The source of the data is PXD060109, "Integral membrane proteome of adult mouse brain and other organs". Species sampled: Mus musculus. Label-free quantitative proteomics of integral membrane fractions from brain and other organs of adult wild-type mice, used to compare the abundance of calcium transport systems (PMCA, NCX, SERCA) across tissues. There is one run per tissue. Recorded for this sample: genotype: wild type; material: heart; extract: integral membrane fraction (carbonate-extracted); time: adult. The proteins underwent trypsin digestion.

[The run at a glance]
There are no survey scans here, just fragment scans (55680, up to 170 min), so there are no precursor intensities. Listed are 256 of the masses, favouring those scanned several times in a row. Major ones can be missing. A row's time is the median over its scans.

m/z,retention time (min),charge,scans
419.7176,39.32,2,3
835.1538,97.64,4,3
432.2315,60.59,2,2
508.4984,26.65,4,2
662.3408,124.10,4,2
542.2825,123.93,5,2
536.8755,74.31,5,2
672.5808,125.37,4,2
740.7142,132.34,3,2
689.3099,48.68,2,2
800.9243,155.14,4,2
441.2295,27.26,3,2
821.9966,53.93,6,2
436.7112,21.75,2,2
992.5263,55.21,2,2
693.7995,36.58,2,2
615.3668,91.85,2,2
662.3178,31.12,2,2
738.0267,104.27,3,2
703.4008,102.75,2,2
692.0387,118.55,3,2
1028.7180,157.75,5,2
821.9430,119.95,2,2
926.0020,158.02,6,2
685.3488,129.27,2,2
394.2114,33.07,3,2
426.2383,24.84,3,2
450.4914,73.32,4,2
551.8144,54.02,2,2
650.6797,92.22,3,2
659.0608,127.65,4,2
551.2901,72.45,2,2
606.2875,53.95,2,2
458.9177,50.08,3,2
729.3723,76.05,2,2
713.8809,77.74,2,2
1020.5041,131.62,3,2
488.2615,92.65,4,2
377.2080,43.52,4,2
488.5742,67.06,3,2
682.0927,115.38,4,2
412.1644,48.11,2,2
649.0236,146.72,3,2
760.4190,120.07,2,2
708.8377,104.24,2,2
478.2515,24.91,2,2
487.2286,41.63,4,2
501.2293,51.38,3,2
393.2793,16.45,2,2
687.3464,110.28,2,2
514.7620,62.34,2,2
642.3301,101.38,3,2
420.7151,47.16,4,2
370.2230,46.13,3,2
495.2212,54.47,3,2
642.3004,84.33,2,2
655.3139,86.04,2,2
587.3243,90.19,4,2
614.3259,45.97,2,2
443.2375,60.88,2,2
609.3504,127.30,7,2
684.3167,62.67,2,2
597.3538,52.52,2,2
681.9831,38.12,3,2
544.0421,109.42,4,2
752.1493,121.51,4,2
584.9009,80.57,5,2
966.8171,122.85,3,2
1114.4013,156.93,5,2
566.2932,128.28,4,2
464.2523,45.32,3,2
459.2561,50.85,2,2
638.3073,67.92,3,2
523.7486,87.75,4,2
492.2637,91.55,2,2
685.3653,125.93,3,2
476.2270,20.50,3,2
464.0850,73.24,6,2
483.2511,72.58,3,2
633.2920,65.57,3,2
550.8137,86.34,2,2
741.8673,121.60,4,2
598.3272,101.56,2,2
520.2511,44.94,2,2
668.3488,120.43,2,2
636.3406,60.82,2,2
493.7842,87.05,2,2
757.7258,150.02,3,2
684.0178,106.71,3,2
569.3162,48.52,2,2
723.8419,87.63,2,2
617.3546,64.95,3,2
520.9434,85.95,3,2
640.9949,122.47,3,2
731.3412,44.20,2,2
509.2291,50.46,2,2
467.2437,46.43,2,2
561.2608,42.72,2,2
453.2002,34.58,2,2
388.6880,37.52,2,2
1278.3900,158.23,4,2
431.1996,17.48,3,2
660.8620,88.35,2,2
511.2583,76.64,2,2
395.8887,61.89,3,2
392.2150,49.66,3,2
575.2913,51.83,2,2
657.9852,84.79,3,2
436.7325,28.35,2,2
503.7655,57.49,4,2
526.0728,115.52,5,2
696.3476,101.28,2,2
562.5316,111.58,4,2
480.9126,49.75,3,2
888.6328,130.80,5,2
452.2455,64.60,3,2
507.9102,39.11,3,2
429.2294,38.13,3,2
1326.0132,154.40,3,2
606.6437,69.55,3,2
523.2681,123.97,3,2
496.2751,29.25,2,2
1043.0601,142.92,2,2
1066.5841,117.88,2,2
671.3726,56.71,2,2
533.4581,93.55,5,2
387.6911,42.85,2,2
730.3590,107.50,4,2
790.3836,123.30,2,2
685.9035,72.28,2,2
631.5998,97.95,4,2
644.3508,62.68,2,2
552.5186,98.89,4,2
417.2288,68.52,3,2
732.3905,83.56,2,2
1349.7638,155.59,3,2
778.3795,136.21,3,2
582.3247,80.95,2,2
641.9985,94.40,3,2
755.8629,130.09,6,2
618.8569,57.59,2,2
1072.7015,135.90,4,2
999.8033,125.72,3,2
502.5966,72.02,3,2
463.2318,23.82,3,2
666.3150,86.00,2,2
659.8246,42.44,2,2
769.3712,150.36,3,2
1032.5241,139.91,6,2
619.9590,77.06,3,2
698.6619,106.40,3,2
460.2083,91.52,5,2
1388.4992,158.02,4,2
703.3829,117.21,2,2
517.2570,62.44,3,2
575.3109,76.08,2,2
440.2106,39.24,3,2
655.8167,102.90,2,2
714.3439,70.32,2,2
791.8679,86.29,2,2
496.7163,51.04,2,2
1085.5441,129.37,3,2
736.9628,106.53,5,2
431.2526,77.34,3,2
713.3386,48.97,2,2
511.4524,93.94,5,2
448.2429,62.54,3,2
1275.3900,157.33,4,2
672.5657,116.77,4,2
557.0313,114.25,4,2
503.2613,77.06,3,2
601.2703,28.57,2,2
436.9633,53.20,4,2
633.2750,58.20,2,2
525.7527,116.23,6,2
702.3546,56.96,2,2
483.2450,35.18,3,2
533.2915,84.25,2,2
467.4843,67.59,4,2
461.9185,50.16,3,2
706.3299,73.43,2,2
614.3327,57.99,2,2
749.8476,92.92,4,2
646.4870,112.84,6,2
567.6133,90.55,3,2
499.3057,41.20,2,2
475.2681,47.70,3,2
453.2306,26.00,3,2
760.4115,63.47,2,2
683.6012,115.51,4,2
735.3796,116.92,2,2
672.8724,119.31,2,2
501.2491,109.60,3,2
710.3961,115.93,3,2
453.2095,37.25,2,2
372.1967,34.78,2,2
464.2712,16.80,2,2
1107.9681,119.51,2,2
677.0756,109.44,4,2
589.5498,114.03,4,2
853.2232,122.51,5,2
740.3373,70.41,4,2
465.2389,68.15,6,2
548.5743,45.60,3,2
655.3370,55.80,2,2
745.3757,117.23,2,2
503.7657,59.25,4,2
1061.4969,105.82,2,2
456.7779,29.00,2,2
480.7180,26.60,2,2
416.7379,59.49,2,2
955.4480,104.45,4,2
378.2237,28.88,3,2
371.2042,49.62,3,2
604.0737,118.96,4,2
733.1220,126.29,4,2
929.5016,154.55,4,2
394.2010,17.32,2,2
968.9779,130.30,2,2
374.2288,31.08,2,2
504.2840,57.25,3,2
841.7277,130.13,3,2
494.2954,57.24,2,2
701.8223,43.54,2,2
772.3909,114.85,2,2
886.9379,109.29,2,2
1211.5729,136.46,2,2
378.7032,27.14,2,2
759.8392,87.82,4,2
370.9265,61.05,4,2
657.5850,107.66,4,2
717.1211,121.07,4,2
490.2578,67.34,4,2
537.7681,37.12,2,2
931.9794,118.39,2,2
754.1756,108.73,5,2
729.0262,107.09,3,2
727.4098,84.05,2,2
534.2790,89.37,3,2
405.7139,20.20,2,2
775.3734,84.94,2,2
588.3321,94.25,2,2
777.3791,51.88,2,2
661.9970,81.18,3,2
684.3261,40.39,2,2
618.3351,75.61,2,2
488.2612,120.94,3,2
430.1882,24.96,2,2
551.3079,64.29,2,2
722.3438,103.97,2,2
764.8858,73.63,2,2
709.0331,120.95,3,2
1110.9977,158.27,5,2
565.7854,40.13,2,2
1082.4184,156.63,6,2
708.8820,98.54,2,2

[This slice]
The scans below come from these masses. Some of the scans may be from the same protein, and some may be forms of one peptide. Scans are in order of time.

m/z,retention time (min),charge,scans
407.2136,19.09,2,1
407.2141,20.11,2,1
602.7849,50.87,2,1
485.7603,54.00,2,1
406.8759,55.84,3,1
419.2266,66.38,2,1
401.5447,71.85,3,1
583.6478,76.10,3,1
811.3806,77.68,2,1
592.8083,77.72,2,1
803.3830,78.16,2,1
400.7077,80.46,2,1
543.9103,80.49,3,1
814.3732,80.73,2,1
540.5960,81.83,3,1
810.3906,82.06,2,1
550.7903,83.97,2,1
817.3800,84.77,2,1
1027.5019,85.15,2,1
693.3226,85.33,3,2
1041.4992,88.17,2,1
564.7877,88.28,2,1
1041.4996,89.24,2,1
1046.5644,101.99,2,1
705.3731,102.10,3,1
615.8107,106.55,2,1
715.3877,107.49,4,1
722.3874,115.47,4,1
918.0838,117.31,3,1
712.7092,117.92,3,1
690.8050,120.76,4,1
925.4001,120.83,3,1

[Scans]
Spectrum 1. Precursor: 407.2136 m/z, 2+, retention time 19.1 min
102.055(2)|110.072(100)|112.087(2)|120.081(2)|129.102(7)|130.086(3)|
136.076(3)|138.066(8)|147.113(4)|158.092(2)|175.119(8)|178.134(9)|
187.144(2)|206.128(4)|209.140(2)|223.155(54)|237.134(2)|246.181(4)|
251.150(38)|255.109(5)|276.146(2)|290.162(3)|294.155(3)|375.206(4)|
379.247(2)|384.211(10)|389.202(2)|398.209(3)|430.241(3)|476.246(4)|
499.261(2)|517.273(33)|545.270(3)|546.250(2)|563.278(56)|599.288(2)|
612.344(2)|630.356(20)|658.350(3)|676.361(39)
Ranking: {"HLSS(+27.99)VSR": "45%", "HLSSVS(+27.99)R": "35%", "HLS(+27.99)SVSR": "5%"}
The fragments leave the site open.
Source protein: Cytochrome b-c1 complex subunit 1, mitochondrial (Uqcrc1, Q9CZ13)
Peak labels (first sequence):
175.119	y1
476.246	y4
563.278	y5
676.361	y6
251.150	b2
158.092	y1-NH3
545.270	y5-H2O
546.250	y5-NH3
658.350	y6-H2O
223.155	a2
398.209	prec-H2O++
110.072	imm(H)
112.087	imm(R-NH3)

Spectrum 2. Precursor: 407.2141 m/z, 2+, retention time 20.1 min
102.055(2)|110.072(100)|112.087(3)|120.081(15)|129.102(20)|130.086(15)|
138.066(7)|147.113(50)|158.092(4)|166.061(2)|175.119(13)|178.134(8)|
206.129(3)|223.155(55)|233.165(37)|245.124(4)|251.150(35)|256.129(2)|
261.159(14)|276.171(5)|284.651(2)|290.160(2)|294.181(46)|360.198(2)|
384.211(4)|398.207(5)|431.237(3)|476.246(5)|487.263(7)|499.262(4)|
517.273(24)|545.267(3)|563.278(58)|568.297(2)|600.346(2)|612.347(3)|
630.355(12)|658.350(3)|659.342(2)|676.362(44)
Ranking: {"HLSS(+27.99)VSR": "80%"}
Source protein: Cytochrome b-c1 complex subunit 1, mitochondrial (Uqcrc1, Q9CZ13), if the peptide is right
Peak labels:
175.119	y1
476.246	y4
563.278	y5
676.362	y6
251.150	b2
158.092	y1-NH3
245.124	y2-NH3
545.267	y5-H2O
658.350	y6-H2O
659.342	y6-NH3
223.155	a2
398.207	prec-H2O++
110.072	imm(H)
112.087	imm(R-NH3)

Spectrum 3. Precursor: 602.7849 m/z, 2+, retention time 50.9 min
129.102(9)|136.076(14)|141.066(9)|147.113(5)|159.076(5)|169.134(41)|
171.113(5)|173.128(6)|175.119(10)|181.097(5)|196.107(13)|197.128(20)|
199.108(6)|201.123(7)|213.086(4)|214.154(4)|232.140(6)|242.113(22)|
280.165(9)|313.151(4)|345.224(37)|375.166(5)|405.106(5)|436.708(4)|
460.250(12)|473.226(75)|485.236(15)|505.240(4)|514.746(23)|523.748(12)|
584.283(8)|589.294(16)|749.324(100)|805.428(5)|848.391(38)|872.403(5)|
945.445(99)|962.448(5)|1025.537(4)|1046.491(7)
Ranking: {"GTTPVC(+57.02)EDIGR": "99%"}
Source protein: Cytochrome b-c1 complex subunit 1, mitochondrial (Uqcrc1, Q9CZ13)
Peak labels:
175.119	y1
232.140	y2
345.224	y3
460.250	y4
589.294	y5
749.324	y6
375.166	y6++
848.391	y7
945.445	y8
473.226	y8++
1046.491	y9
523.748	y9++
159.076	b2
514.746	y9-H2O++
141.066	b2-H2O
242.113	b3-H2O
169.134	int PV-CO
171.113	int IG
181.097	int TP-H2O
197.128	int PV
199.108	int TP
405.106	int C(+57.02)ED

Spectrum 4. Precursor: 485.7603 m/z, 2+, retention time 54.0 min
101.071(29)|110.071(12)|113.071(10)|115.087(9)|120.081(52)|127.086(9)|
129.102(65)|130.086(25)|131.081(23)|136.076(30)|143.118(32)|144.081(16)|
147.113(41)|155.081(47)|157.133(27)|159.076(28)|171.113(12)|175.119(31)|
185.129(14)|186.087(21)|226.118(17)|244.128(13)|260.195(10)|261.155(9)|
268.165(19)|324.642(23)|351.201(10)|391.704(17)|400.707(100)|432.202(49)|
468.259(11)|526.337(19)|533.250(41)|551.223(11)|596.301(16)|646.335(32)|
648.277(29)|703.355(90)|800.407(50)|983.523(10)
Ranking: {"AVPGLTPC(+57.02)R": "99%"}
Source protein: Cytochrome b-c1 complex subunit 1, mitochondrial (Uqcrc1, Q9CZ13)
Peak labels:
175.119	y1
432.202	y3
533.250	y4
646.335	y5
703.355	y6
800.407	y7
400.707	y7++
171.113	b2
268.165	b3
391.704	y7-H2O++
143.118	a2
127.086	int PG-CO
155.081	int PG

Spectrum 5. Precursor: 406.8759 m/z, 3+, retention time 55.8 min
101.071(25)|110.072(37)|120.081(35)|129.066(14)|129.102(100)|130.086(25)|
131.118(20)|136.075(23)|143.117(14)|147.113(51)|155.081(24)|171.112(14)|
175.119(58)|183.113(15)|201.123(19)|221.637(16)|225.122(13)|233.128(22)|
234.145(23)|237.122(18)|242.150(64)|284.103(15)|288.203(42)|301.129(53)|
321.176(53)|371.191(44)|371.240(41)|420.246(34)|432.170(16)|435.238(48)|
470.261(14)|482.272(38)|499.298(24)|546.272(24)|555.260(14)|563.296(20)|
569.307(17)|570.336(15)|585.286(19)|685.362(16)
Ranking: {"IQEVDAQM(+15.99)LR": "99%"}
Source protein: Cytochrome b-c1 complex subunit 1, mitochondrial (Uqcrc1, Q9CZ13)
Peak labels:
175.119	y1
288.203	y2
435.238	y3
563.296	y4
242.150	b2
371.191	b3
470.261	b4
585.286	b5
371.240	y3-CH4SO
499.298	y4-CH4SO
546.272	y4-NH3
570.336	y5-CH4SO
685.362	y6-CH4SO
225.122	b2-NH3
101.071	imm(Q)

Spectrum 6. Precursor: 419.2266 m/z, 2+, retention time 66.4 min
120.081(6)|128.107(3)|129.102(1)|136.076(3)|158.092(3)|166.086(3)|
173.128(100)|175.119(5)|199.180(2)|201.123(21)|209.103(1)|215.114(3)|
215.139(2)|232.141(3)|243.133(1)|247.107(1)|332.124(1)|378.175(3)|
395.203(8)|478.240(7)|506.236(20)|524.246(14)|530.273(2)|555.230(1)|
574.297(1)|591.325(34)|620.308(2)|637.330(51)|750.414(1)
Ranking: {"SLLT(+27.99)YGR": "90%"}
Source protein: Cytochrome b-c1 complex subunit 1, mitochondrial (Uqcrc1, Q9CZ13)
Peak labels:
175.119	y1
232.141	y2
395.203	y3
524.246	y4
637.330	y5
750.414	y6
201.123	b2
158.092	y1-NH3
215.114	y2-NH3
378.175	y3-NH3
506.236	y4-H2O
620.308	y5-NH3
173.128	a2
215.139	int LT(+27.99)-CO
243.133	int LT(+27.99)
136.076	imm(Y)

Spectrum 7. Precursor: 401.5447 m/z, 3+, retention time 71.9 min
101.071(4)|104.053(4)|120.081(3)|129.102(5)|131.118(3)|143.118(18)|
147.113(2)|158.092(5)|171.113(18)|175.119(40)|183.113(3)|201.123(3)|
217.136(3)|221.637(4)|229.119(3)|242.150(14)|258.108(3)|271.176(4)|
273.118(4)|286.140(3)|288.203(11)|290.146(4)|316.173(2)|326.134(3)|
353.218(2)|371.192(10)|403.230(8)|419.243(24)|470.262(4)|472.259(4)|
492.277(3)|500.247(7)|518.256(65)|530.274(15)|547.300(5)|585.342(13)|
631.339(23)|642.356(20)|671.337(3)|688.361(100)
Compared with scan 5, the neutral mass is about 15.99 Da lighter. Shared peaks include that scan's b2, b3, b4, y1 and y2. Shifted by that mass: scan 5's y3 to 419.243, y4 to 547.300.
Ranking: {"IQEVDAQMLR": "99%"}
Source protein: Cytochrome b-c1 complex subunit 1, mitochondrial (Uqcrc1, Q9CZ13)
Peak labels:
175.119	y1
288.203	y2
419.243	y3
547.300	y4
242.150	b2
371.192	b3
470.262	b4
158.092	y1-NH3
271.176	y2-NH3
530.274	y4-NH3
286.140	int VDA
101.071	imm(Q)
104.053	imm(M)

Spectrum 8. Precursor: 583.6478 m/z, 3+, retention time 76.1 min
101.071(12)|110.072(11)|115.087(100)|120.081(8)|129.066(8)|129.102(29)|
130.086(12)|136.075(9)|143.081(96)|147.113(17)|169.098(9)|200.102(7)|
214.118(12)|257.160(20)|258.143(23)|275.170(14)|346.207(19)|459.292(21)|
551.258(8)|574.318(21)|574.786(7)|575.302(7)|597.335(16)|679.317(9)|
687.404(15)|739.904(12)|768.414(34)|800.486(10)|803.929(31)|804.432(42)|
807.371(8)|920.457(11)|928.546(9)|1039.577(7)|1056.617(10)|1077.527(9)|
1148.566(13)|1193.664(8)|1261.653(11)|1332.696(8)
Ranking: {"AAAGGVEHQQLLDLAQK": "99%"}
Source protein: Cytochrome b-c1 complex subunit 1, mitochondrial (Uqcrc1, Q9CZ13)
Peak labels:
147.113	y1
275.170	y2
346.207	y3
459.292	y4
574.318	y5
687.404	y6
800.486	y7
928.546	y8
1193.664	y10
597.335	y10++
739.904	y13++
768.414	y14++
803.929	y15++
143.081	b2
214.118	b3
129.102	y1-H2O
130.086	y1-NH3
257.160	y2-H2O
258.143	y2-NH3
1039.577	y9-NH3
115.087	a2
129.066	int AG
200.102	int AQ
101.071	imm(Q)
110.072	imm(H)
804.432	y15++ iso1

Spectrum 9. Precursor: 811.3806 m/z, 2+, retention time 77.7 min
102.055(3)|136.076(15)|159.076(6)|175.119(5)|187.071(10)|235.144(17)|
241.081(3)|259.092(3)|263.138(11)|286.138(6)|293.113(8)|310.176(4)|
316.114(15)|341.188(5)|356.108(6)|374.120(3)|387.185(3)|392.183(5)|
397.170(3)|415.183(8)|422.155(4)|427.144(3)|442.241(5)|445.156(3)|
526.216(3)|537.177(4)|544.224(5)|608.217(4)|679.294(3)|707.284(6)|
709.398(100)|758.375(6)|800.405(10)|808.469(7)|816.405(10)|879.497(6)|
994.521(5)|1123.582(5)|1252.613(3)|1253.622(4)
Ranking: {"VYEEDAVP(+15.99)GLTPC(+57.02)R": "40%"}
Source protein: Cytochrome b-c1 complex subunit 1, mitochondrial (Uqcrc1, Q9CZ13), if the peptide is right
Peak labels:
175.119	y1
816.405	y7
263.138	b2
392.183	b3
707.284	b6
415.183	y3-NH3
235.144	a2
679.294	a6
286.138	int DAV
316.114	int EDA
356.108	int EED-H2O
374.120	int EED
422.155	int YEE
445.156	int EEDA
102.055	imm(E)
136.076	imm(Y)

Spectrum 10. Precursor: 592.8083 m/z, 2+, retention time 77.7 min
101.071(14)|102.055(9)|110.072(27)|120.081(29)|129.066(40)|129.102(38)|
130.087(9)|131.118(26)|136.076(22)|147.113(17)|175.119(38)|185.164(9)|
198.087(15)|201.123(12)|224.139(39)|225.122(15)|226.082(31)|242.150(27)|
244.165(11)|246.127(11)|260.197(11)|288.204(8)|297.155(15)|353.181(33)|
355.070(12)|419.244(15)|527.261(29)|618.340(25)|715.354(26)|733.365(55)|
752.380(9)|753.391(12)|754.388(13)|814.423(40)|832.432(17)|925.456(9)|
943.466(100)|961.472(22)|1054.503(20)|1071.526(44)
Compared with scan 7, the neutral mass is about 18.01 Da lighter. Recurring here: that scan's b2, y1, y2 and y3. Shifted by that mass: scan 7's b3 to 353.181.
Ranking: {"IQE(-18.01)VDAQMLR": "75%", "IQEVD(-18.01)AQMLR": "15%"}
The fragments leave the site open.
Source protein: Cytochrome b-c1 complex subunit 1, mitochondrial (Uqcrc1, Q9CZ13)
Peak labels (first sequence):
175.119	y1
288.204	y2
419.244	y3
618.340	y5
733.365	y6
832.432	y7
943.466	y8
1071.526	y9
242.150	b2
353.181	b3
715.354	y6-H2O
814.423	y7-H2O
925.456	y8-H2O
1054.503	y9-NH3
527.261	y9-H2O++
224.139	b2-H2O
225.122	b2-NH3
101.071	imm(Q)

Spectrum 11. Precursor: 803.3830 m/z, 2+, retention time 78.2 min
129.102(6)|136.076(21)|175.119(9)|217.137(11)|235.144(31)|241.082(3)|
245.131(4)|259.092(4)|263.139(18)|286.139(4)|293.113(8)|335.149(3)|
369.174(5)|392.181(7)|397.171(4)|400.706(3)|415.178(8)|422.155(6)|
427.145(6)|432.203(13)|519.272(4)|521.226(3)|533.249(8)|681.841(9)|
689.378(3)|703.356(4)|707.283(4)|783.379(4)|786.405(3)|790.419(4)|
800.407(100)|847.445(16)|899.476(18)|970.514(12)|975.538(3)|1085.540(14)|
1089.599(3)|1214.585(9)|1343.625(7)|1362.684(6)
Relative to scan 4, the neutral mass is about 635.25 Da heavier. The peaks in common include scan 4's y1, y3, y4, y6, y7 and y7++.
Ranking: {"VYEEDAVPGLTPC(+57.02)R": "99%"}
Source protein: Cytochrome b-c1 complex subunit 1, mitochondrial (Uqcrc1, Q9CZ13)
Peak labels:
175.119	y1
335.149	y2
432.203	y3
533.249	y4
703.356	y6
800.407	y7
400.706	y7++
899.476	y8
970.514	y9
1085.540	y10
1214.585	y11
1343.625	y12
263.139	b2
392.181	b3
521.226	b4
707.283	b6
415.178	y3-NH3
783.379	y7-NH3
245.131	b2-H2O
235.144	a2
241.082	int EE-H2O
259.092	int EE
286.139	int DAV
293.113	int YE
422.155	int YEE
136.076	imm(Y)

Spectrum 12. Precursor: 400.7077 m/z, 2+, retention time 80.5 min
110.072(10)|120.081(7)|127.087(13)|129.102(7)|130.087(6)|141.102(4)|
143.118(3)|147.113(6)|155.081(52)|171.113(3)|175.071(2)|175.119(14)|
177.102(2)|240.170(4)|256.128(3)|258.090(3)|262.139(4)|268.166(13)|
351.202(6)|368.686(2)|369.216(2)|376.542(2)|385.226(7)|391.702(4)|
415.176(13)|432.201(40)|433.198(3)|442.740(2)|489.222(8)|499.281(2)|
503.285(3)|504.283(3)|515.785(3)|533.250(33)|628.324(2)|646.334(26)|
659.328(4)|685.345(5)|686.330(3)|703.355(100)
Against scan 4, this peptide measures about 170.11 Da lighter. The peaks in common include that scan's y1, y3, y4, y5 and y6.
Ranking: {"PGLTPC(+57.02)R": "99%"}
Source protein: Cytochrome b-c1 complex subunit 1, mitochondrial (Uqcrc1, Q9CZ13)
Peak labels:
175.119	y1
432.201	y3
533.250	y4
646.334	y5
703.355	y6
155.081	b2
268.166	b3
369.216	b4
415.176	y3-NH3
628.324	y5-H2O
685.345	y6-H2O
686.330	y6-NH3
351.202	b4-H2O
127.087	a2
240.170	a3
391.702	prec-H2O++
143.118	int GL-CO
171.113	int GL
258.090	int PC(+57.02)

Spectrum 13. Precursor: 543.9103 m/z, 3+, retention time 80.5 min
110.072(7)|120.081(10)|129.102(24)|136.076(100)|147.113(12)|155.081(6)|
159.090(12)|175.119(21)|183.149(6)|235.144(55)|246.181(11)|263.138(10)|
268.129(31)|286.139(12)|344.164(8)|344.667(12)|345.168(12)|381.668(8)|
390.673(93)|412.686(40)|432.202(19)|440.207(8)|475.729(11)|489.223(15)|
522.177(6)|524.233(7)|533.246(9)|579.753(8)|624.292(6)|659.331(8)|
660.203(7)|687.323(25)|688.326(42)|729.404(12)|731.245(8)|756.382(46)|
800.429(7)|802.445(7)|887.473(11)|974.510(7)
Ranking: {"VYEEDAVPGLTPC(+57.02)R plus an aluminium ion in place of three protons (+23.958 Da), site not determined": "40%"}
Source protein: Cytochrome b-c1 complex subunit 1, mitochondrial (Uqcrc1, Q9CZ13), if the peptide is right
Peak labels:
175.119	y1
432.202	y3
533.246	y4
263.138	b2
660.203	b5
731.245	b6
235.144	a2
286.139	int DAV
136.076	imm(Y)

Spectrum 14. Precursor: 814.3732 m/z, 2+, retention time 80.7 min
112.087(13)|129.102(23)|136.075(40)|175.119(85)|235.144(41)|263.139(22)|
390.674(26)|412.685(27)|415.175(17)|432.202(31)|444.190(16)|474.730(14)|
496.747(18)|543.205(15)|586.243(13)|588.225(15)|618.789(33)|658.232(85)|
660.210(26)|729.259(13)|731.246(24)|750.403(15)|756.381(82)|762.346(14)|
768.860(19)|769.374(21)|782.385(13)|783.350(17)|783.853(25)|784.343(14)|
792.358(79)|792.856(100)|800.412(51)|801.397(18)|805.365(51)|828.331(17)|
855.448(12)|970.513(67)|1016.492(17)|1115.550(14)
Relative to scan 11, this peptide measures about 21.98 Da heavier. The peaks in common include that scan's b2, y1, y3, y7 and y9. Shifted by that mass: scan 11's b4 to 543.205.
Ranking: {"VYEEDAVPGLTPC(+57.02)R + a sodium ion in place of a proton (+21.982 Da) (site open)": "90%"}
Source protein: Cytochrome b-c1 complex subunit 1, mitochondrial (Uqcrc1, Q9CZ13)
Peak labels:
175.119	y1
432.202	y3
800.412	y7
970.513	y9
263.139	b2
543.205	b4
658.232	b5
828.331	b7
415.175	y3-NH3
235.144	a2
805.365	prec-H2O++
112.087	imm(R-NH3)
136.075	imm(Y)

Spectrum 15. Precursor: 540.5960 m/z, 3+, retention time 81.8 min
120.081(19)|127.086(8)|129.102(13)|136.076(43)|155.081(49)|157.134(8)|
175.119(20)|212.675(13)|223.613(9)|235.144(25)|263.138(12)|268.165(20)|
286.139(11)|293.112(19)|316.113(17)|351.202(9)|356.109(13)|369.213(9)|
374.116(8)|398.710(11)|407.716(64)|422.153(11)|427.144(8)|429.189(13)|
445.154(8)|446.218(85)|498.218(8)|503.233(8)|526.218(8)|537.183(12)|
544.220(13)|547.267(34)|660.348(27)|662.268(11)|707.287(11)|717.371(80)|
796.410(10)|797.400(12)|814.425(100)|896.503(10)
Against scan 11, the neutral mass is about 14.01 Da heavier. Recurring here: scan 11's b2, b6 and y1. Shifted by that mass, divided by the ion's charge: scan 11's y3 to 446.218, y4 to 547.267, y6 to 717.371, y7 to 814.425, y7++ to 407.716.
Ranking: {"VYEEDAVPGLTPC(+71.04)R": "75%"}
Source protein: Cytochrome b-c1 complex subunit 1, mitochondrial (Uqcrc1, Q9CZ13), if the peptide is right
Peak labels:
175.119	y1
446.218	y3
223.613	y3++
547.267	y4
660.348	y5
717.371	y6
814.425	y7
407.716	y7++
263.138	b2
707.287	b6
429.189	y3-NH3
796.410	y7-H2O
797.400	y7-NH3
398.710	y7-H2O++
235.144	a2
127.086	int PG-CO
155.081	int PG
268.165	int AVP
286.139	int DAV
293.112	int YE
316.113	int EDA
356.109	int EED-H2O
369.213	int PGLT
374.116	int EED
422.153	int YEE
445.154	int EEDA
537.183	int YEED
136.076	imm(Y)

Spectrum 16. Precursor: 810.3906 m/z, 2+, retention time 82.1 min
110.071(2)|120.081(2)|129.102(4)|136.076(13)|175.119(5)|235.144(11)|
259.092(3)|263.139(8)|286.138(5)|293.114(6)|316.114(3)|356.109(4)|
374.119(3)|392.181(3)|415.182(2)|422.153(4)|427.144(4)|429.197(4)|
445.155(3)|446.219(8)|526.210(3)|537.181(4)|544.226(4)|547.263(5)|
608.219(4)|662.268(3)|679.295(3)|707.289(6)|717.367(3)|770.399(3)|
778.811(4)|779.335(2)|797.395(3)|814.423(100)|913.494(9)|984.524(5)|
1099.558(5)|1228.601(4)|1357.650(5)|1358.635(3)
Compared with scan 11, this peptide measures about 14.02 Da heavier. Shared peaks include that scan's b2, b3, b6 and y1. Moved by the same mass: scan 11's y3 to 446.219, y4 to 547.263, y6 to 717.367, y7 to 814.423, y8 to 913.494.
Ranking: {"VYEEDAVPGLTPC(+71.04)R": "75%"}
Source protein: Cytochrome b-c1 complex subunit 1, mitochondrial (Uqcrc1, Q9CZ13), if the peptide is right
Peak labels:
175.119	y1
446.219	y3
547.263	y4
717.367	y6
814.423	y7
913.494	y8
984.524	y9
1099.558	y10
1228.601	y11
1357.650	y12
263.139	b2
392.181	b3
707.289	b6
429.197	y3-NH3
797.395	y7-NH3
235.144	a2
679.295	a6
259.092	int EE
286.138	int DAV
293.114	int YE
316.114	int EDA
356.109	int EED-H2O
374.119	int EED
415.182	int EDAV
422.153	int YEE
445.155	int EEDA
537.181	int YEED
136.076	imm(Y)

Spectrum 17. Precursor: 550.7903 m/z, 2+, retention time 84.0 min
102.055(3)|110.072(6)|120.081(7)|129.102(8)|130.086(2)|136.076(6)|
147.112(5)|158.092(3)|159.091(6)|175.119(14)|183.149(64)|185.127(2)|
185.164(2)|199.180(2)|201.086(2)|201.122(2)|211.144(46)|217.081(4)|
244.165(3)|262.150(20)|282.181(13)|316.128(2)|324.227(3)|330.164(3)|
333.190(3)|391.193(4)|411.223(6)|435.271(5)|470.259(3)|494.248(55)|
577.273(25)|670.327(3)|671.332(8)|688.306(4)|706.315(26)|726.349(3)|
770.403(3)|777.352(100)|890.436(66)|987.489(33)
Ranking: {"IPLAEWESR": "99%"}
Source protein: Cytochrome b-c1 complex subunit 1, mitochondrial (Uqcrc1, Q9CZ13)
Peak labels:
175.119	y1
262.150	y2
391.193	y3
577.273	y4
706.315	y5
777.352	y6
890.436	y7
987.489	y8
494.248	y8++
211.144	b2
324.227	b3
158.092	y1-NH3
688.306	y5-H2O
183.149	a2
185.127	int LA
201.086	int AE
217.081	int ES
282.181	int PLA
316.128	int EW
411.223	int PLAE
726.349	int PLAEWE
102.055	imm(E)
159.091	imm(W)

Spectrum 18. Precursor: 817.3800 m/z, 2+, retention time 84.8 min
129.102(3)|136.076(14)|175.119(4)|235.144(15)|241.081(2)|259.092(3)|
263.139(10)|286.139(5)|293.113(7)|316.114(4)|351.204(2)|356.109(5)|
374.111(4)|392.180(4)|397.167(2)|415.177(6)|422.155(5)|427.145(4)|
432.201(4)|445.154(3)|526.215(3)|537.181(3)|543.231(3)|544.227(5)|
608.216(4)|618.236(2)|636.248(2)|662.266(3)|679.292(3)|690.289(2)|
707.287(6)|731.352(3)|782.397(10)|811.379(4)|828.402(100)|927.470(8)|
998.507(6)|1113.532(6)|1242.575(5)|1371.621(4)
Compared with scan 11, this peptide measures about 27.99 Da heavier. The peaks in common include that scan's b2, b3, b6, y1 and y3. Moved by the same mass: scan 11's y6 to 731.352, y7 to 828.402, y8 to 927.470, y9 to 998.507, y10 to 1113.532.
Ranking: {"VYEEDAVPGLT(+27.99)PC(+57.02)R": "90%"}
Source protein: Cytochrome b-c1 complex subunit 1, mitochondrial (Uqcrc1, Q9CZ13)
Peak labels:
175.119	y1
432.201	y3
731.352	y6
828.402	y7
927.470	y8
998.507	y9
1113.532	y10
1242.575	y11
1371.621	y12
263.139	b2
392.180	b3
636.248	b5
707.287	b6
415.177	y3-NH3
543.231	y4-H2O
811.379	y7-NH3
618.236	b5-H2O
235.144	a2
679.292	a6
241.081	int EE-H2O
259.092	int EE
286.139	int DAV
293.113	int YE
316.114	int EDA
422.155	int YEE
445.154	int EEDA
537.181	int YEED
136.076	imm(Y)

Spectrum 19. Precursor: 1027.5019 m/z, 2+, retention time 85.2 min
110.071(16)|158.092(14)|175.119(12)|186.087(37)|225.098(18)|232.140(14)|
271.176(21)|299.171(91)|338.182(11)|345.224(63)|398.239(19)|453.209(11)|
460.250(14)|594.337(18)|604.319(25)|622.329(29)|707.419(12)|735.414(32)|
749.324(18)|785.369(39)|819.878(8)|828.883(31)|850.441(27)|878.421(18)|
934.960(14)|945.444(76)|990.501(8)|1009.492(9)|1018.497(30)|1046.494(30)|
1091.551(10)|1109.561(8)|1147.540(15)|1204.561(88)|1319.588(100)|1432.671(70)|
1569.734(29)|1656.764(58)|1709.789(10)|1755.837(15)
Compared with scan 3, this peptide measures about 849.43 Da heavier. Shared peaks include that scan's y1, y2, y3, y4, y6, y8 and y9.
Ranking: {"NALVSHLDGTTPVC(+57.02)EDIGR": "99%"}
Source protein: Cytochrome b-c1 complex subunit 1, mitochondrial (Uqcrc1, Q9CZ13)
Peak labels:
175.119	y1
232.140	y2
345.224	y3
460.250	y4
749.324	y6
945.444	y8
1046.494	y9
1147.540	y10
1204.561	y11
1319.588	y12
1432.671	y13
1569.734	y14
785.369	y14++
1656.764	y15
828.883	y15++
1755.837	y16
878.421	y16++
934.960	y17++
186.087	b2
299.171	b3
398.239	b4
622.329	b6
735.414	b7
850.441	b8
1109.561	b11
1709.789	b16
819.878	y15-H2O++
604.319	b6-H2O
990.501	b10-H2O
1091.551	b11-H2O
158.092	a2
271.176	a3
594.337	a6
707.419	a7
1018.497	prec-H2O++
225.098	int SH
338.182	int SHL
453.209	int SHLD
110.071	imm(H)

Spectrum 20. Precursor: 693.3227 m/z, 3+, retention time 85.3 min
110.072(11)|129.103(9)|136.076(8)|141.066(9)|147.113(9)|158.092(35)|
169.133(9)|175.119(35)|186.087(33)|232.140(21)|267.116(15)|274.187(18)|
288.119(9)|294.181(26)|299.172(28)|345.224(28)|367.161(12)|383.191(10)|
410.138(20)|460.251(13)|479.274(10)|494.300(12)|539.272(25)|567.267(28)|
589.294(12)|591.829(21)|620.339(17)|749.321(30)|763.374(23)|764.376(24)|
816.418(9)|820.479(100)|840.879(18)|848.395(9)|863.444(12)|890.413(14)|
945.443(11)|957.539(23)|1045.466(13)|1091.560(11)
Against scan 19, the neutral mass is about 23.96 Da heavier. Shared peaks include that scan's b2, b3, y1, y2, y3, y4, y6 and y8.
Ranking: {"NALVSHLDGTTPVC(+57.02)EDIGR with an aluminium ion in place of three protons (+23.958 Da) (unlocalised)": "90%"}
Source protein: Cytochrome b-c1 complex subunit 1, mitochondrial (Uqcrc1, Q9CZ13)
Peak labels:
175.119	y1
232.140	y2
345.224	y3
460.251	y4
589.294	y5
749.321	y6
848.395	y7
945.443	y8
186.087	b2
299.172	b3
567.267	b11++
158.092	a2
110.072	imm(H)

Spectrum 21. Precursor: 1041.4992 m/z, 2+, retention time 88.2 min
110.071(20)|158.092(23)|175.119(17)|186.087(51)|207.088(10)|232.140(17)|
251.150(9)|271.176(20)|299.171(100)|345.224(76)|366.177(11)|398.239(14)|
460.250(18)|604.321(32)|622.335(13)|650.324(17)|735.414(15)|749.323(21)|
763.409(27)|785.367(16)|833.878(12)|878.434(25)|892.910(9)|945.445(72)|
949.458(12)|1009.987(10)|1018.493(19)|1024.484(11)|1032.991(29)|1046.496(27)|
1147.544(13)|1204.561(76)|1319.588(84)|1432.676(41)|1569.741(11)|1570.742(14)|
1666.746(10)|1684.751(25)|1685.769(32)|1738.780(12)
Against scan 19, the neutral mass is about 27.99 Da heavier. Shared peaks include scan 19's y8, y9, y10, y11, y12, y13, y14 and y14++. Shifted by that mass: scan 19's b6 to 650.324, b7 to 763.409, b8 to 878.434, y15 to 1684.751.
Ranking: {"NALVS(+27.99)HLDGTTPVC(+57.02)EDIGR": "90%"}
Source protein: Cytochrome b-c1 complex subunit 1, mitochondrial (Uqcrc1, Q9CZ13)
Peak labels:
175.119	y1
232.140	y2
345.224	y3
460.250	y4
749.323	y6
945.445	y8
1046.496	y9
1147.544	y10
1204.561	y11
1319.588	y12
1432.676	y13
1569.741	y14
785.367	y14++
1684.751	y15
186.087	b2
299.171	b3
398.239	b4
650.324	b6
763.409	b7
878.434	b8
1666.746	y15-H2O
833.878	y15-H2O++
1018.493	b10-H2O
158.092	a2
271.176	a3
735.414	a7
1032.991	prec-NH3++
251.150	int HL
366.177	int S(+27.99)HL
110.071	imm(H)
1570.742	y14 iso1

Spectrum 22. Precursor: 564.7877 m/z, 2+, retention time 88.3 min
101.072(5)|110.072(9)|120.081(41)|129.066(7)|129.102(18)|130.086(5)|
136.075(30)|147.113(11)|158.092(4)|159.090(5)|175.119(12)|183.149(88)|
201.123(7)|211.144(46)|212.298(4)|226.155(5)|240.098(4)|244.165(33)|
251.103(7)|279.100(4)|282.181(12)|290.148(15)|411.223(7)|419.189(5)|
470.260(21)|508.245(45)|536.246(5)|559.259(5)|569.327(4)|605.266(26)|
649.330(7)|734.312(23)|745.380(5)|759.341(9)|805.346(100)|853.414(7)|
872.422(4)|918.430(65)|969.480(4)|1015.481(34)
Relative to scan 17, this peptide measures about 27.99 Da heavier. The peaks in common include that scan's b2 and y1. Shifted by that mass: that scan's y2 to 290.148, y3 to 419.189, y4 to 605.266, y5 to 734.312, y6 to 805.346.
Ranking: {"IPLAEWES(+27.99)R": "90%"}
Source protein: Cytochrome b-c1 complex subunit 1, mitochondrial (Uqcrc1, Q9CZ13)
Peak labels:
175.119	y1
290.148	y2
419.189	y3
605.266	y4
734.312	y5
805.346	y6
918.430	y7
1015.481	y8
508.245	y8++
211.144	b2
158.092	y1-NH3
183.149	a2
282.181	int PLA
411.223	int PLAE
159.090	imm(W)

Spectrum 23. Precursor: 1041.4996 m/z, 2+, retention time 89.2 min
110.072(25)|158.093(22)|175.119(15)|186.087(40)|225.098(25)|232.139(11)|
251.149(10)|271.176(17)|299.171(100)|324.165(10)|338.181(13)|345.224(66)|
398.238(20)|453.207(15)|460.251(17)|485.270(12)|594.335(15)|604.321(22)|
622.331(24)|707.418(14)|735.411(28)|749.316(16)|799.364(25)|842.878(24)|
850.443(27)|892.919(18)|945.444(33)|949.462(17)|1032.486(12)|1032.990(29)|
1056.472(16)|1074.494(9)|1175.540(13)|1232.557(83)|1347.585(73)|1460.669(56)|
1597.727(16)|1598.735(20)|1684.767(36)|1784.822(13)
The same precursor as scan 21. A modification may sit on another residue here, which would move the fragments between the two sites. Shared peaks include that scan's b4, y1, y2, y3, y4, y6, y8 and y15.
Ranking: {"NALVSHLDGTT(+27.99)PVC(+57.02)EDIGR": "85%"}
Source protein: Cytochrome b-c1 complex subunit 1, mitochondrial (Uqcrc1, Q9CZ13)
Peak labels:
175.119	y1
232.139	y2
345.224	y3
460.251	y4
749.316	y6
945.444	y8
1074.494	y9
1175.540	y10
1232.557	y11
1347.585	y12
1460.669	y13
1597.727	y14
799.364	y14++
1684.767	y15
842.878	y15++
186.087	b2
299.171	b3
398.238	b4
485.270	b5
622.331	b6
735.411	b7
850.443	b8
1056.472	y9-H2O
604.321	b6-H2O
158.093	a2
271.176	a3
594.335	a6
707.418	a7
1032.486	prec-H2O++
1032.990	prec-NH3++
225.098	int SH
251.149	int HL
324.165	int VSH
338.181	int SHL
453.207	int SHLD
110.072	imm(H)
1598.735	y14 iso1

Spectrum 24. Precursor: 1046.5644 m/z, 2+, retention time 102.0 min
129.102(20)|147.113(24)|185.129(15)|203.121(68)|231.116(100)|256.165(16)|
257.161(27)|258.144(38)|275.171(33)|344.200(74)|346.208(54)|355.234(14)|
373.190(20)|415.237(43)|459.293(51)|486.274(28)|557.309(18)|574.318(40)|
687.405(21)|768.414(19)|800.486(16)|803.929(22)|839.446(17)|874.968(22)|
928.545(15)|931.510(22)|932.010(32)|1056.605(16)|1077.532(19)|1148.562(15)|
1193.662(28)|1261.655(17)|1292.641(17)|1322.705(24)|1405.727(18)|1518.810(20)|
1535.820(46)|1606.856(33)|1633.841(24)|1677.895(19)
Against scan 8, the neutral mass is about 343.19 Da heavier. The peaks in common include that scan's y4, y5, y6, y7, y8, y10, y14++ and y15++. Shifted by that mass: scan 8's b2 to 486.274 (b5 here), b3 to 557.309 (b6 here).
Ranking: {"MVLAAAGGVEHQQLLDLAQK": "99%"}
Source protein: Cytochrome b-c1 complex subunit 1, mitochondrial (Uqcrc1, Q9CZ13)
Peak labels:
147.113	y1
275.171	y2
346.208	y3
459.293	y4
574.318	y5
687.405	y6
800.486	y7
928.545	y8
1056.605	y9
1193.662	y10
1322.705	y11
1535.820	y14
768.414	y14++
1606.856	y15
803.929	y15++
1677.895	y16
839.446	y16++
874.968	y17++
931.510	y18++
231.116	b2
344.200	b3
415.237	b4
486.274	b5
557.309	b6
1292.641	b13
1405.727	b14
1518.810	b15
1633.841	b16
129.102	y1-H2O
257.161	y2-H2O
258.144	y2-NH3
203.121	a2
185.129	int LA
256.165	int LAA
355.234	int QLL
932.010	y18++ iso1

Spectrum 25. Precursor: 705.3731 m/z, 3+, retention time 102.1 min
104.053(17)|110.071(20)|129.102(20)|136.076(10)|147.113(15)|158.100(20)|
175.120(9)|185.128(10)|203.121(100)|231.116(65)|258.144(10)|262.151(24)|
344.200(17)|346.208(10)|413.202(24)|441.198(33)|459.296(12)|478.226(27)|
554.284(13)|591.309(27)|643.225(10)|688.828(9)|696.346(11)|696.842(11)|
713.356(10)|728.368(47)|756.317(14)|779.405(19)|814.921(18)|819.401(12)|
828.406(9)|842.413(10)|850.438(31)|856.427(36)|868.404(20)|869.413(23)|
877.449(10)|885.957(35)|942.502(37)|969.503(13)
Ranking: {"MVLAAAGGVEHQQLLDLAQK with a sodium ion in place of a proton (+21.982 Da); the site is not settled": "40%"}
Source protein: Cytochrome b-c1 complex subunit 1, mitochondrial (Uqcrc1, Q9CZ13), if the peptide is right
Peak labels:
147.113	y1
346.208	y3
459.296	y4
779.405	y14++
814.921	y15++
850.438	y16++
885.957	y17++
942.502	y18++
231.116	b2
344.200	b3
828.406	b16++
129.102	y1-H2O
258.144	y2-NH3
877.449	y17-NH3++
819.401	b16-H2O++
203.121	a2
185.128	int LA
104.053	imm(M)
110.071	imm(H)

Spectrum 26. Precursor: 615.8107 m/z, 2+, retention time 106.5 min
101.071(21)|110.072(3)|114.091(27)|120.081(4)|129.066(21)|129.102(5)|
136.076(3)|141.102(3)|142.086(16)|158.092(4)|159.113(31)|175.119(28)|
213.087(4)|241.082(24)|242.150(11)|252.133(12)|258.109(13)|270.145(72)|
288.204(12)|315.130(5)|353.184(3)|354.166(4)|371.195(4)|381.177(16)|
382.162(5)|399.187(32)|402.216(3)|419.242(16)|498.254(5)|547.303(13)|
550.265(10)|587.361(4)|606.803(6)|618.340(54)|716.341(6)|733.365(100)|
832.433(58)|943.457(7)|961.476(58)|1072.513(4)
Relative to scan 7, the neutral mass is about 27.99 Da heavier. The peaks in common include that scan's y1, y2, y3 and y4. Moved by the same mass: scan 7's b2 to 270.145, b3 to 399.187, b4 to 498.254.
Ranking: {"(+27.99)-IQEVDAQMLR": "80%"}
Source protein: Cytochrome b-c1 complex subunit 1, mitochondrial (Uqcrc1, Q9CZ13), if the peptide is right
Peak labels:
175.119	y1
288.204	y2
419.242	y3
547.303	y4
618.340	y5
733.365	y6
832.433	y7
961.476	y8
142.086	b1
270.145	b2
399.187	b3
498.254	b4
158.092	y1-NH3
402.216	y3-NH3
716.341	y6-NH3
943.457	y8-H2O
1072.513	y9-NH3
252.133	b2-H2O
381.177	b3-H2O
382.162	b3-NH3
114.091	a1
242.150	a2
371.195	a3
606.803	prec-H2O++
258.109	int QE
315.130	int DAQ
101.071	imm(Q)

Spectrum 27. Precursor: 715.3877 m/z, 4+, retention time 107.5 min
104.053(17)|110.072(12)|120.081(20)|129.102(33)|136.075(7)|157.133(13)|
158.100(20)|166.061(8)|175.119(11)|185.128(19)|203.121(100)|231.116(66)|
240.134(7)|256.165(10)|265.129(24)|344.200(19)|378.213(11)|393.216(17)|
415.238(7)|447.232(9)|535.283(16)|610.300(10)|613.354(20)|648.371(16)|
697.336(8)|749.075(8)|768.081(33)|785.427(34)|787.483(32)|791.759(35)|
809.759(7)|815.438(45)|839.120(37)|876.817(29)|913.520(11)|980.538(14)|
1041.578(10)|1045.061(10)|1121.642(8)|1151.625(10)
Relative to scan 24, the neutral mass is about 766.41 Da heavier. Shared peaks include scan 24's b2, b3 and b4. Shifted by that mass, divided by the ion's charge: that scan's y1 to 913.520 (y8 here), y2 to 1041.578 (y9 here), y14++ to 1151.625 (y21++ here).
Ranking: {"MVLAAAGGVEHQQLLDLAQKHLSSVSR": "99%"}
Source protein: Cytochrome b-c1 complex subunit 1, mitochondrial (Uqcrc1, Q9CZ13)
Peak labels:
175.119	y1
535.283	y5
648.371	y6
785.427	y7
393.216	y7++
913.520	y8
1041.578	y9
613.354	y11++
980.538	y17++
1045.061	y18++
749.075	y20+++
1151.625	y21++
768.081	y21+++
791.759	y22+++
815.438	y23+++
839.120	y24+++
876.817	y25+++
231.116	b2
344.200	b3
415.238	b4
203.121	a2
157.133	int LA-CO
185.128	int LA
256.165	int LAA
104.053	imm(M)
110.072	imm(H)

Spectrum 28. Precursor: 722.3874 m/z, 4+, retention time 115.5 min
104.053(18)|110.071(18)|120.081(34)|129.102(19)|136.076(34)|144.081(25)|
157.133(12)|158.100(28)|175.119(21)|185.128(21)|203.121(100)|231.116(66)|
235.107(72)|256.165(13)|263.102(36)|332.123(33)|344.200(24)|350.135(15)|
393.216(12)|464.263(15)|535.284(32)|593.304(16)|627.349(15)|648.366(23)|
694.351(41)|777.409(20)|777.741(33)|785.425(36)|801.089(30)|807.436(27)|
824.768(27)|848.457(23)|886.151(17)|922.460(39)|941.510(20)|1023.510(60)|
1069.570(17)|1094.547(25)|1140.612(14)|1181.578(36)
Compared with scan 27, the neutral mass is about 28.00 Da heavier. Recurring here: scan 27's b2, b3, y1, y5, y6, y7 and y7++. Moved by the same mass, divided by the ion's charge: that scan's y8 to 941.510, y9 to 1069.570, y11++ to 627.349, y21+++ to 777.409, y22+++ to 801.089.
Ranking: {"MVLAAAGGVEHQQLLDLAQK(+27.99)HLSSVSR": "90%"}
Source protein: Cytochrome b-c1 complex subunit 1, mitochondrial (Uqcrc1, Q9CZ13)
Peak labels:
175.119	y1
535.284	y5
648.366	y6
785.425	y7
393.216	y7++
941.510	y8
1069.570	y9
1140.612	y10
627.349	y11++
777.409	y21+++
801.089	y22+++
824.768	y23+++
848.457	y24+++
886.151	y25+++
231.116	b2
344.200	b3
203.121	a2
157.133	int LA-CO
185.128	int LA
256.165	int LAA
104.053	imm(M)
110.071	imm(H)
777.741	y21+++ iso1

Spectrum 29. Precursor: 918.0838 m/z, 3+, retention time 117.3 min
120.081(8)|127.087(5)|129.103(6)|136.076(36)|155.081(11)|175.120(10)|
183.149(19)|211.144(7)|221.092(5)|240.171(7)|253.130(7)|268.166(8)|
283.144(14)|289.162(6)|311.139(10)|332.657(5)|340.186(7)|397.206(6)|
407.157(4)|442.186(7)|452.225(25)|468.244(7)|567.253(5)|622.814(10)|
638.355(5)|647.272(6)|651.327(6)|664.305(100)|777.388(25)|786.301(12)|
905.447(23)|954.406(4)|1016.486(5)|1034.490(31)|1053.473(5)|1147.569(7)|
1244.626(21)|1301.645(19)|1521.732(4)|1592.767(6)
Ranking: {"YFYDQC(+57.02)P(+15.99)AVAGYGPIEQLPDYNR": "65%"}
Source protein: Cytochrome b-c1 complex subunit 1, mitochondrial (Uqcrc1, Q9CZ13), if the peptide is right
Peak labels:
175.120	y1
289.162	y2
452.225	y3
567.253	y4
664.305	y5
332.657	y5++
777.388	y6
905.447	y7
1034.490	y8
1147.569	y9
1244.626	y10
622.814	y10++
1301.645	y11
651.327	y11++
1521.732	y13
1592.767	y14
311.139	b2
647.272	y5-NH3
1016.486	y8-H2O
283.144	a2
127.087	int GP-CO
155.081	int GP
183.149	int PI-CO
211.144	int PI
221.092	int GY
268.166	int GPI
340.186	int PIE
397.206	int GPIE
407.157	int YDQ
468.244	int PIEQ
120.081	imm(F)
136.076	imm(Y)

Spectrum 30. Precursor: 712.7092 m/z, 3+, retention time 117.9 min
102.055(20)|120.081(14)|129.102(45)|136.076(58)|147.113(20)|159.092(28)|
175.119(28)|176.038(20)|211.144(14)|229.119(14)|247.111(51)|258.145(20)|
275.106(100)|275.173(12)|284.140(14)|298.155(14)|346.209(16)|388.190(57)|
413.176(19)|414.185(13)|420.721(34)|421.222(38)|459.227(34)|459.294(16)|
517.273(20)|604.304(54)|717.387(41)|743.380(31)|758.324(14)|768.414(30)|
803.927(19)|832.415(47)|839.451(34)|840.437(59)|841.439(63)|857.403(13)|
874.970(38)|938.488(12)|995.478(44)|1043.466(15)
Relative to scan 24, this peptide measures about 43.99 Da heavier. The peaks in common include scan 24's y1, y2, y3, y4, y14++, y15++, y16++ and y17++. Shifted by that mass: that scan's b2 to 275.106, b3 to 388.190, b4 to 459.227.
Ranking: {"(+27.99)-M(+15.99)VLAAAGGVEHQQLLDLAQK": "90%"}
Source protein: Cytochrome b-c1 complex subunit 1, mitochondrial (Uqcrc1, Q9CZ13)
Peak labels:
147.113	y1
275.173	y2
346.209	y3
459.294	y4
768.414	y14++
803.927	y15++
839.451	y16++
874.970	y17++
176.038	b1
275.106	b2
388.190	b3
459.227	b4
129.102	y1-H2O
258.145	y2-NH3
247.111	a2
102.055	imm(E)

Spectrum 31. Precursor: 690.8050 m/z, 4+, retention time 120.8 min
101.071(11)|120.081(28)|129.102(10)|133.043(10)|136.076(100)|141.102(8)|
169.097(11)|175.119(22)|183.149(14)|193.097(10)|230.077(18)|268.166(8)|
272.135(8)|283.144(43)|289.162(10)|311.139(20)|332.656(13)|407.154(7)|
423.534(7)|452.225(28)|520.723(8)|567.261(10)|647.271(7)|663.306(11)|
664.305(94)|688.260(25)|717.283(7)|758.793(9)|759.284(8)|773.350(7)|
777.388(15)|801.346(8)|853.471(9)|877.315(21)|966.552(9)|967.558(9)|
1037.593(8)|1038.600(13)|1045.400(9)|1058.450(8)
Ranking: {"YFYDQC(+57.02)PAVAGYGPIEQLPDYNR with an aluminium ion in place of three protons (+23.958 Da); the site is not settled": "90%"}
Source protein: Cytochrome b-c1 complex subunit 1, mitochondrial (Uqcrc1, Q9CZ13)
Peak labels:
175.119	y1
289.162	y2
452.225	y3
664.305	y5
332.656	y5++
777.388	y6
1058.450	y8
663.306	y11++
773.350	y13++
311.139	b2
717.283	b5
877.315	b6
1045.400	b8
272.135	y2-NH3
520.723	y8-H2O++
283.144	a2
141.102	int PA-CO
169.097	int PA
268.166	int PAV
407.154	int YDQ
101.071	imm(Q)
120.081	imm(F)
133.043	imm(C(cam))
136.076	imm(Y)

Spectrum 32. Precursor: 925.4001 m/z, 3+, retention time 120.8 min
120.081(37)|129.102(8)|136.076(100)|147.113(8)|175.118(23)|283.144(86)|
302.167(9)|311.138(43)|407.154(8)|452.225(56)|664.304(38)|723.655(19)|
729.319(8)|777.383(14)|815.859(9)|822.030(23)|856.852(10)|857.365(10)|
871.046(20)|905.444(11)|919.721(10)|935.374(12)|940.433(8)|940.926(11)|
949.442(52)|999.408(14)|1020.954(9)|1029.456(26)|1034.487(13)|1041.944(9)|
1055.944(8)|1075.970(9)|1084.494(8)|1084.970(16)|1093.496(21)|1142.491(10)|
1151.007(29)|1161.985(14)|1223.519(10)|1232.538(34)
Relative to scan 31, this peptide measures about 13.99 Da heavier. Shared peaks include that scan's b2, y1, y3, y5 and y6.
Ranking: {"YFYDQC(+57.02)PAVAGYGPIEQLPDYNR with a calcium ion in place of two protons (+37.947 Da) (unlocalised)": "90%"}
Source protein: Cytochrome b-c1 complex subunit 1, mitochondrial (Uqcrc1, Q9CZ13)
Peak labels:
175.118	y1
452.225	y3
664.304	y5
777.383	y6
905.444	y7
815.859	y14++
949.442	y17++
1029.456	y18++
1093.496	y19++
1151.007	y20++
1232.538	y21++
871.046	y22+++
311.138	b2
940.433	y17-H2O++
940.926	y17-NH3++
1020.954	y18-NH3++
1084.494	y19-H2O++
1084.970	y19-NH3++
1142.491	y20-NH3++
1223.519	y21-H2O++
283.144	a2
919.721	prec-NH3+++
407.154	int YDQ
120.081	imm(F)
136.076	imm(Y)

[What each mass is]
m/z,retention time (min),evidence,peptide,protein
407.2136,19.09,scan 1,HLSS(+27.99)VSR (site uncertain),Uqcrc1
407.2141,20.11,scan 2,HLSS(+27.99)VSR (uncertain),"Uqcrc1, if the peptide is right"
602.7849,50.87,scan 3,GTTPVC(+57.02)EDIGR,Uqcrc1
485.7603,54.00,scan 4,AVPGLTPC(+57.02)R,Uqcrc1
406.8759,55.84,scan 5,IQEVDAQM(+15.99)LR,Uqcrc1
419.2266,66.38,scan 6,SLLT(+27.99)YGR,Uqcrc1
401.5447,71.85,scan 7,IQEVDAQMLR,Uqcrc1
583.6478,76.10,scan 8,AAAGGVEHQQLLDLAQK,Uqcrc1
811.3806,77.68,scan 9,VYEEDAVP(+15.99)GLTPC(+57.02)R (only a guess),"Uqcrc1, if the peptide is right"
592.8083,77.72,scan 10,IQE(-18.01)VDAQMLR (site uncertain),Uqcrc1
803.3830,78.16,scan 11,VYEEDAVPGLTPC(+57.02)R,Uqcrc1
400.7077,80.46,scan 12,PGLTPC(+57.02)R,Uqcrc1
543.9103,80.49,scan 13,"VYEEDAVPGLTPC(+57.02)R and an aluminium ion in place of three protons (+23.958 Da), position not fixed by the fragments (only a guess)","Uqcrc1, if the peptide is right"
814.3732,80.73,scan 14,"VYEEDAVPGLTPC(+57.02)R and a sodium ion in place of a proton (+21.982 Da), position not fixed by the fragments",Uqcrc1
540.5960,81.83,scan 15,VYEEDAVPGLTPC(+71.04)R (uncertain),"Uqcrc1, if the peptide is right"
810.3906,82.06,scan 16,VYEEDAVPGLTPC(+71.04)R (uncertain),"Uqcrc1, if the peptide is right"
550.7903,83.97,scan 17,IPLAEWESR,Uqcrc1
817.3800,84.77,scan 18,VYEEDAVPGLT(+27.99)PC(+57.02)R,Uqcrc1
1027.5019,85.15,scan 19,NALVSHLDGTTPVC(+57.02)EDIGR,Uqcrc1
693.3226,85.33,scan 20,"NALVSHLDGTTPVC(+57.02)EDIGR and an aluminium ion in place of three protons (+23.958 Da), position not fixed by the fragments",Uqcrc1
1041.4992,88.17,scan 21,NALVS(+27.99)HLDGTTPVC(+57.02)EDIGR,Uqcrc1
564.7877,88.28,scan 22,IPLAEWES(+27.99)R,Uqcrc1
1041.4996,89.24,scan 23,NALVSHLDGTT(+27.99)PVC(+57.02)EDIGR,Uqcrc1
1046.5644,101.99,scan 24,MVLAAAGGVEHQQLLDLAQK,Uqcrc1
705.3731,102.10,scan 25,MVLAAAGGVEHQQLLDLAQK with a sodium ion in place of a proton (+21.982 Da) (unlocalised) (only a guess),"Uqcrc1, if the peptide is right"
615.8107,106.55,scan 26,(+27.99)-IQEVDAQMLR (uncertain),"Uqcrc1, if the peptide is right"
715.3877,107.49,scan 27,MVLAAAGGVEHQQLLDLAQKHLSSVSR,Uqcrc1
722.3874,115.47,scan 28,MVLAAAGGVEHQQLLDLAQK(+27.99)HLSSVSR,Uqcrc1
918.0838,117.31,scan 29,YFYDQC(+57.02)P(+15.99)AVAGYGPIEQLPDYNR (uncertain),"Uqcrc1, if the peptide is right"
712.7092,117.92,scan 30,(+27.99)-M(+15.99)VLAAAGGVEHQQLLDLAQK,Uqcrc1
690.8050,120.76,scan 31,YFYDQC(+57.02)PAVAGYGPIEQLPDYNR with an aluminium ion in place of three protons (+23.958 Da) (unlocalised),Uqcrc1
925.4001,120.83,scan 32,"YFYDQC(+57.02)PAVAGYGPIEQLPDYNR, carrying a calcium ion in place of two protons (+37.947 Da) at an undetermined site",Uqcrc1

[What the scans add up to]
- Scans 1, 3, 4, 5, 6, 7, 8, 10, 11, 12, 14, 17, 18, 19, 20, 21, 22, 23, 24, 27, 28, 30, 31 and 32: 13 peptides of Cytochrome b-c1 complex subunit 1, mitochondrial (Uqcrc1, Q9CZ13). These scans cover residues 229-269, 397-422, 424-442 and 448-470 of its 480 residues. Scans 2, 9, 13, 15, 16, 25, 26 and 29 may belong here too.